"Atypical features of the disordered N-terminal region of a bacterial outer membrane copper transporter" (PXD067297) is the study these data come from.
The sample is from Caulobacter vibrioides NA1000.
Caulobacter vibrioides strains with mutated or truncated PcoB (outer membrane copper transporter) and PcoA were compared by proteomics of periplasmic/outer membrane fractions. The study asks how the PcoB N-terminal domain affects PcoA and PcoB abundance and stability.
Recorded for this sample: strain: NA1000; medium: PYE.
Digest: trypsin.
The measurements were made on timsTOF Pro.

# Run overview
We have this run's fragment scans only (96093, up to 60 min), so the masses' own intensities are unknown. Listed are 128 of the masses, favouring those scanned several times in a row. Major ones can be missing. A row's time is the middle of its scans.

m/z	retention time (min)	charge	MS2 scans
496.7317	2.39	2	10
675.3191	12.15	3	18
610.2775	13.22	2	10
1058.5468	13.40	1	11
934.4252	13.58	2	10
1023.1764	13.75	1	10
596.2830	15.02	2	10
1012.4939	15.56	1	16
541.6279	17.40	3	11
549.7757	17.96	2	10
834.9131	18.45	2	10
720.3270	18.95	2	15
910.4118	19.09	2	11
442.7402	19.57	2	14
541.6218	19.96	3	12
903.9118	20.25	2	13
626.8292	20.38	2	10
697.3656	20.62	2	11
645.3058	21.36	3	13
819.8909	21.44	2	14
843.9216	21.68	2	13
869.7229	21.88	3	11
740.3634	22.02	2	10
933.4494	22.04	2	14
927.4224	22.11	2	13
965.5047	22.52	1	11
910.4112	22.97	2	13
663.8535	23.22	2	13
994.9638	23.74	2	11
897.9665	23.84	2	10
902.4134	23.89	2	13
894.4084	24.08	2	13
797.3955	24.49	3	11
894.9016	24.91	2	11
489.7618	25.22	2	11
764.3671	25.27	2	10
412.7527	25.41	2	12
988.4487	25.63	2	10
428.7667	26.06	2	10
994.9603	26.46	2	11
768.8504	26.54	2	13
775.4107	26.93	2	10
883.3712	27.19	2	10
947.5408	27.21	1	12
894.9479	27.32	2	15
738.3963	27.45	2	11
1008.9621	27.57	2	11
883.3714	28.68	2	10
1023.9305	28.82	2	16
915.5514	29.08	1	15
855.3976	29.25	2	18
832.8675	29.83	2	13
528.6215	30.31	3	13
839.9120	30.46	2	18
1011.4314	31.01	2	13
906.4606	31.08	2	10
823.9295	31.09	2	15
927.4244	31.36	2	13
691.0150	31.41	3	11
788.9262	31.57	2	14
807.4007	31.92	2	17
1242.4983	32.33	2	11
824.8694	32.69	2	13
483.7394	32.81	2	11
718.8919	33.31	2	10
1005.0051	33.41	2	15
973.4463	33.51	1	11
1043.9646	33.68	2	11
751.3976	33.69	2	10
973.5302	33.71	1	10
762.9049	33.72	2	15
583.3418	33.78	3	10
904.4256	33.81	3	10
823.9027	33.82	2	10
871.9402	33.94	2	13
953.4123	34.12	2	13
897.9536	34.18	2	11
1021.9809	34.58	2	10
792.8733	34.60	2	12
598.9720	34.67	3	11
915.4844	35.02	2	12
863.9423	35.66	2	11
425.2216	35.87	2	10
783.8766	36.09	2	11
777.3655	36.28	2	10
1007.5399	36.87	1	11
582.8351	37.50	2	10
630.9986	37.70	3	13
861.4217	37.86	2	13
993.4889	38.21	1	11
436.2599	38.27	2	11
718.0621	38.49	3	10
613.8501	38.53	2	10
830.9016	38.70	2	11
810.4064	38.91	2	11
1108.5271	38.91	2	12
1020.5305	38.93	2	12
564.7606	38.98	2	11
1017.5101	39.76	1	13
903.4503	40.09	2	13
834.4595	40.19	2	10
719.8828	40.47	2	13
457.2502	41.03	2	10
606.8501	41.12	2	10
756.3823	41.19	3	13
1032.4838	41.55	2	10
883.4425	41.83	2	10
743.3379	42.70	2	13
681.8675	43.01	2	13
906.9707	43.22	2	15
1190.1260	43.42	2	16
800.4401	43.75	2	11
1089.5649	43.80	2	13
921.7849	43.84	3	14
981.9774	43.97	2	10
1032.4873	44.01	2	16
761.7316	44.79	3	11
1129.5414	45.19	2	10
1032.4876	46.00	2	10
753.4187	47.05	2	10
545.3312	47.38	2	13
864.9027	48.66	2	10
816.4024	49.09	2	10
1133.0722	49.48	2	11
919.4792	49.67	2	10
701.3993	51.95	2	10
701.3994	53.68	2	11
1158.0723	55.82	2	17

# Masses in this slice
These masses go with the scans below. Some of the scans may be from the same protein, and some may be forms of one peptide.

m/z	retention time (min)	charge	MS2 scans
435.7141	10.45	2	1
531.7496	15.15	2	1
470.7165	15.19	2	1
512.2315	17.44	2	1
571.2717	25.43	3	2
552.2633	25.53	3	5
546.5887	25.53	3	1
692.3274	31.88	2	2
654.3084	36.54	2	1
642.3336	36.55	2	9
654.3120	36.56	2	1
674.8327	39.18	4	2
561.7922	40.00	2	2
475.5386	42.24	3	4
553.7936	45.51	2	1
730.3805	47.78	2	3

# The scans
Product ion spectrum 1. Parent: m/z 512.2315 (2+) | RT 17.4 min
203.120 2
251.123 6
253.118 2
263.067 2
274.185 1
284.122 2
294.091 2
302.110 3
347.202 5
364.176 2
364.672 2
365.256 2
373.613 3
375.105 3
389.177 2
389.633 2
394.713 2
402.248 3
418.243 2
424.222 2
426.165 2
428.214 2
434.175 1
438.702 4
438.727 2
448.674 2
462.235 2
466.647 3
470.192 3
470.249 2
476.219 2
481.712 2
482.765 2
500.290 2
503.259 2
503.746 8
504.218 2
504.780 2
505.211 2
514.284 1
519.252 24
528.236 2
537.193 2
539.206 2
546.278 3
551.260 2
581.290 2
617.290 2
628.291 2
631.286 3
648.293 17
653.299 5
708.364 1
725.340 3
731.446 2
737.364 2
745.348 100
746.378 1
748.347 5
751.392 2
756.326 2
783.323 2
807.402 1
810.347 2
Candidate sequences:
- FMPEGDATR (99%)
Assigned peaks: 251.123 = a2, 284.122 = internal PEG, 347.202 = y3, 364.176 = y7-H2O^2, 438.702 = y8^2, 462.235 = y4, 470.192 = internal PEGDA, 505.211 = b4, 519.252 = y5, 648.293 = y6, 745.348 = y7

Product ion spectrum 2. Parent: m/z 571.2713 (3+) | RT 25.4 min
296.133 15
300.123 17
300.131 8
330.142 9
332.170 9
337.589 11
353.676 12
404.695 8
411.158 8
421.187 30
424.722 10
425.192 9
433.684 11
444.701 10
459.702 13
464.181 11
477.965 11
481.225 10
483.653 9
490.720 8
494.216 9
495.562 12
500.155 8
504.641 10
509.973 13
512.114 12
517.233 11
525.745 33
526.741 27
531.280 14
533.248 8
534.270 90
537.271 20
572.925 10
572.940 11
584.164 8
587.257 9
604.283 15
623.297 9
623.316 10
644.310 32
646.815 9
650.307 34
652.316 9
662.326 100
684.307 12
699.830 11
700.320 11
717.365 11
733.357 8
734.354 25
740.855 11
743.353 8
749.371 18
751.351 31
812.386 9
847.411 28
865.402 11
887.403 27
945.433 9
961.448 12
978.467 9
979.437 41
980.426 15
Candidate sequences:
- TH[Carbamidomethyl]PAWTGGNAQLMDR (65%)
- [Carbamidomethyl]-THPAWTGGNAQLMDR (10%)
- other (25%)
The site of the modification is ambiguous.
Assigned peaks, taking the likeliest candidate: 296.133 = b2, 300.131 = internal GGNA, 330.142 = internal TGGN, 404.695 = b7^2, 421.187 = y3, 481.225 = y9^2, 517.233 = b10-NH3^2, 525.745 = b10^2, 534.270 = y4, 644.310 = y5-H2O, 650.307 = b5, 662.326 = y5, 699.830 = y13-H2O^2, 700.320 = y13-NH3^2, 733.357 = y6, 751.351 = b6, 847.411 = y7, 865.402 = b8, 887.403 = y8-NH3, 961.448 = y9, 979.437 = b9

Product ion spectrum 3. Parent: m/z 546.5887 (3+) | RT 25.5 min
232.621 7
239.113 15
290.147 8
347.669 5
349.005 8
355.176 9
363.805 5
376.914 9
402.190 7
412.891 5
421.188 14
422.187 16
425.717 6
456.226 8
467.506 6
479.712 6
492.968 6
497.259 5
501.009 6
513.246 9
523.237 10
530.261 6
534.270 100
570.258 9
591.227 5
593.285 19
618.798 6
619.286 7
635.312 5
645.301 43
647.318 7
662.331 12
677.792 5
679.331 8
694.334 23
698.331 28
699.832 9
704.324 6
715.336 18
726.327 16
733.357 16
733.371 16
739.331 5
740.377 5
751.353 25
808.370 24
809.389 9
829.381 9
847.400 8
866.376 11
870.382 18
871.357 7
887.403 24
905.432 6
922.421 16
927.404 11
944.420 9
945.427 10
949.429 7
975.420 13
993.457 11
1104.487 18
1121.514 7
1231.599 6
Candidate sequences:
- THPAWTGGN[Ammonia-loss]AQLMDR (65%)
- THPAWTGGNAQ[Ammonia-loss]LMDR (10%)
- other (25%)
The site of the modification is ambiguous.
Assigned peaks, taking the likeliest candidate: 239.113 = b2, 290.147 = y2, 347.669 = b6^2, 355.176 = internal PAW, 421.188 = y3, 456.226 = internal PAWT, 479.712 = b10-H2O^2, 513.246 = internal PAWTG, 523.237 = y10^2, 534.270 = y4, 593.285 = b5, 645.301 = y5-NH3, 662.331 = y5, 694.334 = b6, 733.371 = y6, 751.353 = b7, 808.370 = b8, 870.382 = y8-NH3, 887.403 = y8, 927.404 = y9-NH3, 944.420 = y9, 1104.487 = b11

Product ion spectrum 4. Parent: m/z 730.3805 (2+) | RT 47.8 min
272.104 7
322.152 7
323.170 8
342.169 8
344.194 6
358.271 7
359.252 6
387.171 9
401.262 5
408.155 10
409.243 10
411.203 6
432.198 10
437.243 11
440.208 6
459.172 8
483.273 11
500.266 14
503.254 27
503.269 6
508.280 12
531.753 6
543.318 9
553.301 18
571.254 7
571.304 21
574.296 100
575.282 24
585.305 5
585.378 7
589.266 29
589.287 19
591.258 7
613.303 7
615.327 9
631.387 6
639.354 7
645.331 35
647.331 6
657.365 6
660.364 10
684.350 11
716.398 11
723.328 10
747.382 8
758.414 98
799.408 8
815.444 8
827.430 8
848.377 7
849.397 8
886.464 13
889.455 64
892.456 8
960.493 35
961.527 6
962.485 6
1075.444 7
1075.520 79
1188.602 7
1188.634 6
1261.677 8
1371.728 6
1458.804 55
Candidate sequences:
- SALLDAMLAANVDR (99%)
Assigned peaks: 500.266 = b5, 503.254 = y4, 553.301 = b6-H2O, 571.304 = b6, 574.296 = y5, 645.331 = y6, 684.350 = b7-H2O, 758.414 = y7, 815.444 = b8, 886.464 = b9, 889.455 = y8, 960.493 = y9, 1075.520 = y10, 1188.602 = y11

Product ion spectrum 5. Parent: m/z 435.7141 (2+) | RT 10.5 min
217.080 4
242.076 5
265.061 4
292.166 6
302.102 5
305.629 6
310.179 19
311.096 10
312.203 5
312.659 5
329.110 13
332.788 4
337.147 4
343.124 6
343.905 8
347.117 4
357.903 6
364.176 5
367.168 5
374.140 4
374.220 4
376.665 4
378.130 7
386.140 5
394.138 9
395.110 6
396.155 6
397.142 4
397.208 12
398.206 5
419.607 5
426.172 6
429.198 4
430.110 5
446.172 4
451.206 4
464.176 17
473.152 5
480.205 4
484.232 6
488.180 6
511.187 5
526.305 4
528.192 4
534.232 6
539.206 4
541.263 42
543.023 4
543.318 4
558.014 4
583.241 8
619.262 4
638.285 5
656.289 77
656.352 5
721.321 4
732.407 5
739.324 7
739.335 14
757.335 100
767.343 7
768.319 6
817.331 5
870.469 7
Candidate sequences:
- LTDGSSYK (99%)
Assigned peaks: 217.080 = internal TD, 292.166 = y2-H2O, 310.179 = y2, 347.117 = internal DGSS, 397.208 = y3, 541.263 = y5, 638.285 = y6-H2O, 656.289 = y6, 739.324 = y7-H2O, 757.335 = y7

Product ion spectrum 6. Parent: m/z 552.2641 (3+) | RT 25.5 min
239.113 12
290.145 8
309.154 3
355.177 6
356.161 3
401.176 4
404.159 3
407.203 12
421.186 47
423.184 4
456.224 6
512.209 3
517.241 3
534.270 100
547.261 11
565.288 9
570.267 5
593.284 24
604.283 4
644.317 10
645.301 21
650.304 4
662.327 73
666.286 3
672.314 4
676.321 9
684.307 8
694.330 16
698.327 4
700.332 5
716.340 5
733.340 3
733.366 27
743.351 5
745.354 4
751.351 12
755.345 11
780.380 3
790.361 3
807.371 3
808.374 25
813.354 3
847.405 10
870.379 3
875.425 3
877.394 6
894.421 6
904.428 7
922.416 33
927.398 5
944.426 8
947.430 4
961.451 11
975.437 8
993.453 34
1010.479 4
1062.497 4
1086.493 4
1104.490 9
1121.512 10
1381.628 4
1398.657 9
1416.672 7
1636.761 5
Candidate sequences:
- THPAWTGGNAQLMDR (99%)
Assigned peaks: 239.113 = b2, 290.145 = y2, 355.177 = internal PAW, 404.159 = y3-NH3, 407.203 = b4, 421.186 = y3, 456.224 = internal PAWT, 517.241 = y4-NH3, 534.270 = y4, 565.288 = a5, 570.267 = internal PAWTGG, 593.284 = b5, 644.317 = y5-H2O, 645.301 = y5-NH3, 662.327 = y5, 676.321 = b6-H2O, 694.330 = b6, 716.340 = y6-NH3, 733.340 = b7-H2O, 733.366 = y6, 751.351 = b7, 780.380 = a8, 790.361 = b8-H2O, 808.374 = b8, 847.405 = y7, 894.421 = a9, 904.428 = y8, 922.416 = b9, 944.426 = y9-NH3, 961.451 = y9, 975.437 = b10-H2O, 993.453 = b10, 1062.497 = y10, 1104.490 = b11-NH3, 1121.512 = b11, 1398.657 = y13-H2O, 1416.672 = y13

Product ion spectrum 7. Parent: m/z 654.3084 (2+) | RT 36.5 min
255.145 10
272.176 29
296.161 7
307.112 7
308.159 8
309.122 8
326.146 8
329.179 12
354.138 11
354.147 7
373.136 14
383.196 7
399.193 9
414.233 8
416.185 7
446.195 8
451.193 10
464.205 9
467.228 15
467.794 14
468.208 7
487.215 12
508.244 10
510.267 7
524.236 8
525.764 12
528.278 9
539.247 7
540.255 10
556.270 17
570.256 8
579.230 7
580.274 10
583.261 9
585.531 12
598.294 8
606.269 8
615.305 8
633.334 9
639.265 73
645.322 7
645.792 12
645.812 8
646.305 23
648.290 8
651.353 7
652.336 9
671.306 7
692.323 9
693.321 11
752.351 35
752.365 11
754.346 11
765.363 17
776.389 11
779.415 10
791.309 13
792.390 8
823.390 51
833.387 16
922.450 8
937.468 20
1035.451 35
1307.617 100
Candidate sequences:
- EGANLALDIDPR, carrying an aluminium ion in place of three protons (+23.958 Da) at an undetermined site (40%)
- other (60%)
Assigned peaks: 255.145 = y2-NH3, 272.176 = y2, 354.138 = b4-H2O, 467.228 = b5-H2O, 468.208 = b5-NH3, 525.764 = y9^2, 528.278 = a6, 539.247 = b6-NH3, 556.270 = b6, 639.265 = y5, 645.792 = precursor-NH3^2, 651.353 = b7-H2O, 652.336 = b7-NH3, 752.351 = y6, 791.309 = b8-NH3, 823.390 = y7, 1307.617 = precursor

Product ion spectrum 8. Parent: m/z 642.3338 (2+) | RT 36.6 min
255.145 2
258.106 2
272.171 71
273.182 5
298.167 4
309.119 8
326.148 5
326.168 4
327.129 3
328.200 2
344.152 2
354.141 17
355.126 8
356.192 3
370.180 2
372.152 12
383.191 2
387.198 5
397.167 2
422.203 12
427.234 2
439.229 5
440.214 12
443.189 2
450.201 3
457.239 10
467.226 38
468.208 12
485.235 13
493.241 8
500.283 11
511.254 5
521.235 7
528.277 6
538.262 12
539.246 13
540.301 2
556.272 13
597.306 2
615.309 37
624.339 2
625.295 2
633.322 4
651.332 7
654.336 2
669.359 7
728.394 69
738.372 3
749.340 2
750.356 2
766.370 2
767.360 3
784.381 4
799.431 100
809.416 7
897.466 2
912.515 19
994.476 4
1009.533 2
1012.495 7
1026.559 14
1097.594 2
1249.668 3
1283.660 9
Candidate sequences:
- EGANLALDIDPR (99%)
Assigned peaks: 255.145 = y2-NH3, 258.106 = b3, 272.171 = y2, 326.168 = internal IDP, 354.141 = b4-H2O, 355.126 = b4-NH3, 356.192 = internal GANL, 372.152 = b4, 387.198 = y3, 457.239 = a5, 467.226 = b5-H2O, 468.208 = b5-NH3, 485.235 = b5, 500.283 = y4, 528.277 = a6, 538.262 = b6-H2O, 539.246 = b6-NH3, 540.301 = y10-H2O^2, 556.272 = b6, 615.309 = y5, 633.322 = precursor-H2O^2, 669.359 = b7, 728.394 = y6, 766.370 = b8-H2O, 767.360 = b8-NH3, 784.381 = b8, 799.431 = y7, 897.466 = b9, 912.515 = y8, 994.476 = b10-H2O, 1009.533 = y9-NH3, 1012.495 = b10, 1026.559 = y9, 1097.594 = y10, 1283.660 = precursor

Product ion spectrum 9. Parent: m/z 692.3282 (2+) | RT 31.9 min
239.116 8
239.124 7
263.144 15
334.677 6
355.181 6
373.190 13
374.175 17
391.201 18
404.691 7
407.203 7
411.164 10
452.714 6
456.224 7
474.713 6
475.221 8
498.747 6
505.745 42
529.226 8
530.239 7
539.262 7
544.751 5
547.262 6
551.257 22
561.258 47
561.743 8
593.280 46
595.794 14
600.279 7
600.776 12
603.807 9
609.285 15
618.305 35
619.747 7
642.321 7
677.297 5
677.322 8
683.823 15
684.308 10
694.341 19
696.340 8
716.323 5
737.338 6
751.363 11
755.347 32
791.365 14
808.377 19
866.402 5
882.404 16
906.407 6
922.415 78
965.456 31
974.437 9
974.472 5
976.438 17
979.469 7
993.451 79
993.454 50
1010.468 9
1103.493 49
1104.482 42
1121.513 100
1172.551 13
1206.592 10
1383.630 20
Relative to scan 6, the neutral mass is about 271.13 Da lighter. The peaks in common include that scan's b4, b5, b6, b7, b8, b9, b10 and b11. Shifted by that mass: that scan's y4 to 263.144 (y2 here), y5 to 391.201 (y3 here), y10 to 791.365 (y8 here).
Candidate sequences:
- THPAWTGGNAQLM (99%)
Assigned peaks: 239.116 = b2, 263.144 = y2, 373.190 = y3-H2O, 374.175 = y3-NH3, 391.201 = y3, 404.691 = b8^2, 407.203 = b4, 452.714 = b9-H2O^2, 456.224 = internal PAWT, 561.258 = b11^2, 593.280 = b5, 609.285 = b12-NH3^2, 683.823 = precursor-NH3^2, 694.341 = b6, 751.363 = b7, 791.365 = y8, 808.377 = b8, 922.415 = b9, 965.456 = a10, 976.438 = b10-NH3, 993.454 = b10, 1103.493 = b11-H2O, 1104.482 = b11-NH3, 1121.513 = b11

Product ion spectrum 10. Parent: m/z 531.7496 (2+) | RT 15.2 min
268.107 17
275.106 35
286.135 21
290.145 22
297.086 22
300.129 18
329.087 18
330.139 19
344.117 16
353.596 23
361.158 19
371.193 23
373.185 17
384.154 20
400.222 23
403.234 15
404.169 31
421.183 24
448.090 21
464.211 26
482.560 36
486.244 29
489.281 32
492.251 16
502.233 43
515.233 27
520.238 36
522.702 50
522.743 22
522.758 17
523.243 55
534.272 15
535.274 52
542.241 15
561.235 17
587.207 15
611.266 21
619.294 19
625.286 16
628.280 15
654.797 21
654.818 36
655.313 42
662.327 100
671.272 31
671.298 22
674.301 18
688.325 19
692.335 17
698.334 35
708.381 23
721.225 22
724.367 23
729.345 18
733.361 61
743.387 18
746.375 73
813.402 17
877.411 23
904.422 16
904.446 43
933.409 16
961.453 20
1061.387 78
Compared with scan 6, the neutral mass is about 592.29 Da lighter. The peaks in common include that scan's y2, y3, y4, y5, y6, y8 and y9. Moved by the same mass: that scan's b9 to 330.139 (b4 here).
Candidate sequences:
- TGGNAQLMDR (99%)
Assigned peaks: 290.145 = y2, 300.129 = internal GGNA, 330.139 = b4, 384.154 = b5-NH3, 421.183 = y3, 522.743 = precursor-H2O^2, 523.243 = precursor-NH3^2, 534.272 = y4, 625.286 = b7-NH3, 662.327 = y5, 733.361 = y6, 904.422 = y8, 961.453 = y9

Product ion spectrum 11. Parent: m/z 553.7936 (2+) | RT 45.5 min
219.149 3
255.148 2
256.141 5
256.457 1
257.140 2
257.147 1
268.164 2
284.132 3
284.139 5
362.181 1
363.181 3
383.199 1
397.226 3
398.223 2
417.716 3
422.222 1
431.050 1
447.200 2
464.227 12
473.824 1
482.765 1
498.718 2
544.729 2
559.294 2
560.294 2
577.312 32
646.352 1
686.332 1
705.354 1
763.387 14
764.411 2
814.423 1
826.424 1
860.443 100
Candidate sequences:
- FVPWITGMR (99%)
Assigned peaks: 219.149 = a2, 284.139 = internal PW, 363.181 = y3, 397.226 = internal PWI, 447.200 = y4-NH3, 464.227 = y4, 577.312 = y5, 686.332 = internal PWITGM, 763.387 = y6, 860.443 = y7

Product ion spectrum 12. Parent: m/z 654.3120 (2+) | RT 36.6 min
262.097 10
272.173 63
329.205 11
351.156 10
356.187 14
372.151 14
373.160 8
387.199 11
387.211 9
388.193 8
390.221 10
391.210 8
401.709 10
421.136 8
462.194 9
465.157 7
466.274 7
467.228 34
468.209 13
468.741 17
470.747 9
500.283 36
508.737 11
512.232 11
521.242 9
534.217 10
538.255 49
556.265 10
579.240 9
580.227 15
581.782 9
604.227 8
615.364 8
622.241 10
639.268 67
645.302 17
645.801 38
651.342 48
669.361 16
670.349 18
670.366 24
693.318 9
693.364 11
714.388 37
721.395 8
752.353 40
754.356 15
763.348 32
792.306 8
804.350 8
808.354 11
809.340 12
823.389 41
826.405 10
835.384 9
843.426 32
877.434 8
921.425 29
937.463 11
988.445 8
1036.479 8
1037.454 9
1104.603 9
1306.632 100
Compared with scan 8, this peptide measures about 23.96 Da heavier. Shared peaks include scan 8's b4, b6, b7, y2, y3 and y4. Moved by the same mass: scan 8's b9 to 921.425, y5 to 639.268, y6 to 752.353, y7 to 823.389.
Candidate sequences:
- EGANLALDIDPR + an aluminium ion in place of three protons (+23.958 Da) (site open) (90%)
Assigned peaks: 272.173 = y2, 372.151 = b4, 387.199 = y3, 465.157 = internal D[Cation:Al]IDP, 467.228 = b5-H2O, 468.209 = b5-NH3, 468.741 = y8^2, 500.283 = y4, 538.255 = b6-H2O, 556.265 = b6, 622.241 = y5-NH3, 639.268 = y5, 645.302 = precursor-H2O^2, 645.801 = precursor-NH3^2, 651.342 = b7-H2O, 669.361 = b7, 752.353 = y6, 823.389 = y7, 921.425 = b9

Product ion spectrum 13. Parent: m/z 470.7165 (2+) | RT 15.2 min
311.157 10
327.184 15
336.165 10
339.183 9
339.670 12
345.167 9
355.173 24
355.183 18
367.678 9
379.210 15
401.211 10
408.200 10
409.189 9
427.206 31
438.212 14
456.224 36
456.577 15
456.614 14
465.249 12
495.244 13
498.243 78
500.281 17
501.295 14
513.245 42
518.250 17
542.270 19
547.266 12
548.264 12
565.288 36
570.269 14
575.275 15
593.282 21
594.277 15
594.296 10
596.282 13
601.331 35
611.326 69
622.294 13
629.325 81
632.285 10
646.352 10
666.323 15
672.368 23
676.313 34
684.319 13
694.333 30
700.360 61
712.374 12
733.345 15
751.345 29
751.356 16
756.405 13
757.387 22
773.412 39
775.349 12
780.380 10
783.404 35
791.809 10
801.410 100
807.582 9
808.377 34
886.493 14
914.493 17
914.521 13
Compared with scan 9, this peptide measures about 443.22 Da lighter. Recurring here: that scan's b5, b6, b7 and b8.
Candidate sequences:
- THPAWTGGN (65%)
- other (35%)
Assigned peaks: 336.165 = b3, 565.288 = a5, 575.275 = b5-H2O, 593.282 = b5, 694.333 = b6, 733.345 = b7-H2O, 751.356 = b7, 780.380 = a8, 808.377 = b8

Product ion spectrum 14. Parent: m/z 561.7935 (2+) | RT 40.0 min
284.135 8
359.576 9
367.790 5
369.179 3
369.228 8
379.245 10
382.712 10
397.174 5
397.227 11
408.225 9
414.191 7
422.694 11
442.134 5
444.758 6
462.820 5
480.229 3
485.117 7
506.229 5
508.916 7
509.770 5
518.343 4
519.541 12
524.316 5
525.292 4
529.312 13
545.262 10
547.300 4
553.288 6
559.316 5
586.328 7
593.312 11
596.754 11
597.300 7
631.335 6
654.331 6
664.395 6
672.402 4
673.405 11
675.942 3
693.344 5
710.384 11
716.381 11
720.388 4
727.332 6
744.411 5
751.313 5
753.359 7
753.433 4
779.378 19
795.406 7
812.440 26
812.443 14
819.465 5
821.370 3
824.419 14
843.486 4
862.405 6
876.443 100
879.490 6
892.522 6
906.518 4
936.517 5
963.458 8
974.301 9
Relative to scan 11, the neutral mass is about 16.00 Da heavier. Shifted by that mass: that scan's y4 to 480.229, y5 to 593.312, y6 to 779.378, y7 to 876.443.
Candidate sequences:
- FVPWITGM[Oxidation]R (99%)
Assigned peaks: 397.227 = internal PWI, 480.229 = y4, 529.312 = y5-CH4SO, 553.288 = precursor-NH3^2, 593.312 = y5, 744.411 = b6, 779.378 = y6, 812.443 = y7-CH4SO, 876.443 = y7

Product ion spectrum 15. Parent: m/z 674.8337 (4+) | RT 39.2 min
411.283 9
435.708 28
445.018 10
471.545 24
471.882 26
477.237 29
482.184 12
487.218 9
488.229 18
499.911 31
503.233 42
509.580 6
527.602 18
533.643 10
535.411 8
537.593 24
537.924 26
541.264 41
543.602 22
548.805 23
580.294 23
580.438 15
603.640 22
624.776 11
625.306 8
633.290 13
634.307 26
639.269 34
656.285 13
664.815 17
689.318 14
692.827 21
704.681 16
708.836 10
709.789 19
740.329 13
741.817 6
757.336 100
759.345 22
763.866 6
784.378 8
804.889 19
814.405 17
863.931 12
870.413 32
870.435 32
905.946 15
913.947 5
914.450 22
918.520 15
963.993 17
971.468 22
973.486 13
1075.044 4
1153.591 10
Relative to scan 5, the neutral mass is about 1825.89 Da heavier. The peaks in common include that scan's y5, y6 and y7.
Candidate sequences:
- MKQDIHPDYHFITVTLTDGSSYK (90%)
Assigned peaks: 435.708 = y8^2, 471.545 = b11^3, 471.882 = b11^3 isotope, 477.237 = y9-H2O^2, 503.233 = b4, 541.264 = y5, 624.776 = b10-NH3^2, 633.290 = b10^2, 639.269 = y6-NH3, 656.285 = y6, 757.336 = y7, 804.889 = b13-H2O^2, 870.413 = y8, 913.947 = b15^2, 971.468 = y9, 1153.591 = y11-H2O

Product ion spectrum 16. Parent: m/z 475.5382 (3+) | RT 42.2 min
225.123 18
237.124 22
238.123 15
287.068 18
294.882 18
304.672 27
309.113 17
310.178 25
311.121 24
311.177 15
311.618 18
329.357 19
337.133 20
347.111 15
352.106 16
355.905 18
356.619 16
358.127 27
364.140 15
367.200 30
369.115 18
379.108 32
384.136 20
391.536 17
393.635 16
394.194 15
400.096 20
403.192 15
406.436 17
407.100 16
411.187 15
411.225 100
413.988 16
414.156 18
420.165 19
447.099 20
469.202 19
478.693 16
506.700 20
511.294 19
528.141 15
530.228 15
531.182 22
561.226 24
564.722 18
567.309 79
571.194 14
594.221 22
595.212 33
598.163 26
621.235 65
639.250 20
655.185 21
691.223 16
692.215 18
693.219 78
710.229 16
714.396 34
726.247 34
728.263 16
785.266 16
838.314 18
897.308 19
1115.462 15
Candidate sequences: no peptide assigned

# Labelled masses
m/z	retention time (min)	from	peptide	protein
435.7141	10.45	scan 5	LTDGSSYK	rpmE
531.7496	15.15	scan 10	TGGNAQLMDR	rpmE
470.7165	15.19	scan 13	THPAWTGGN (uncertain)	rpmE, if the peptide is right
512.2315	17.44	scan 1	FMPEGDATR	Coenzyme Q-binding protein (A0A0H3C8V5)
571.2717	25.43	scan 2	TH[Carbamidomethyl]PAWTGGNAQLMDR (uncertain)	rpmE, if the peptide is right
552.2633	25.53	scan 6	THPAWTGGNAQLMDR	rpmE
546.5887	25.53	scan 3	THPAWTGGN[Ammonia-loss]AQLMDR (uncertain)	rpmE, if the peptide is right
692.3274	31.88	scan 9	THPAWTGGNAQLM	rpmE
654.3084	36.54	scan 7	EGANLALDIDPR + an aluminium ion in place of three protons (+23.958 Da) (site open) (only a guess)	rpmE, if the peptide is right
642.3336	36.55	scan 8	EGANLALDIDPR	rpmE
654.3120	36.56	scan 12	EGANLALDIDPR, carrying an aluminium ion in place of three protons (+23.958 Da) at an undetermined site	rpmE
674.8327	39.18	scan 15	MKQDIHPDYHFITVTLTDGSSYK	rpmE
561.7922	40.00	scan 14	FVPWITGM[Oxidation]R	Coenzyme Q-binding protein (A0A0H3C8V5)
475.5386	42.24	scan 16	unlabelled	-
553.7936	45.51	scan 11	FVPWITGMR	Coenzyme Q-binding protein (A0A0H3C8V5)
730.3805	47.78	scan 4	SALLDAMLAANVDR	Coenzyme Q-binding protein (A0A0H3C8V5)

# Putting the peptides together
- Scans 1, 4, 11 and 14: 3 peptides of Coenzyme Q-binding protein (CCNA_01810, A0A0H3C8V5). These scans cover residues 30-38, 97-105 and 116-129 of its 148 residues.
- Scans 5, 6, 8, 9, 10, 12 and 15: 6 peptides of Large ribosomal subunit protein bL31 (rpmE, B8H4M5). These scans cover residues 1-23 and 31-57 of its 76 residues. Scans 2, 3, 7 and 13 may belong here too.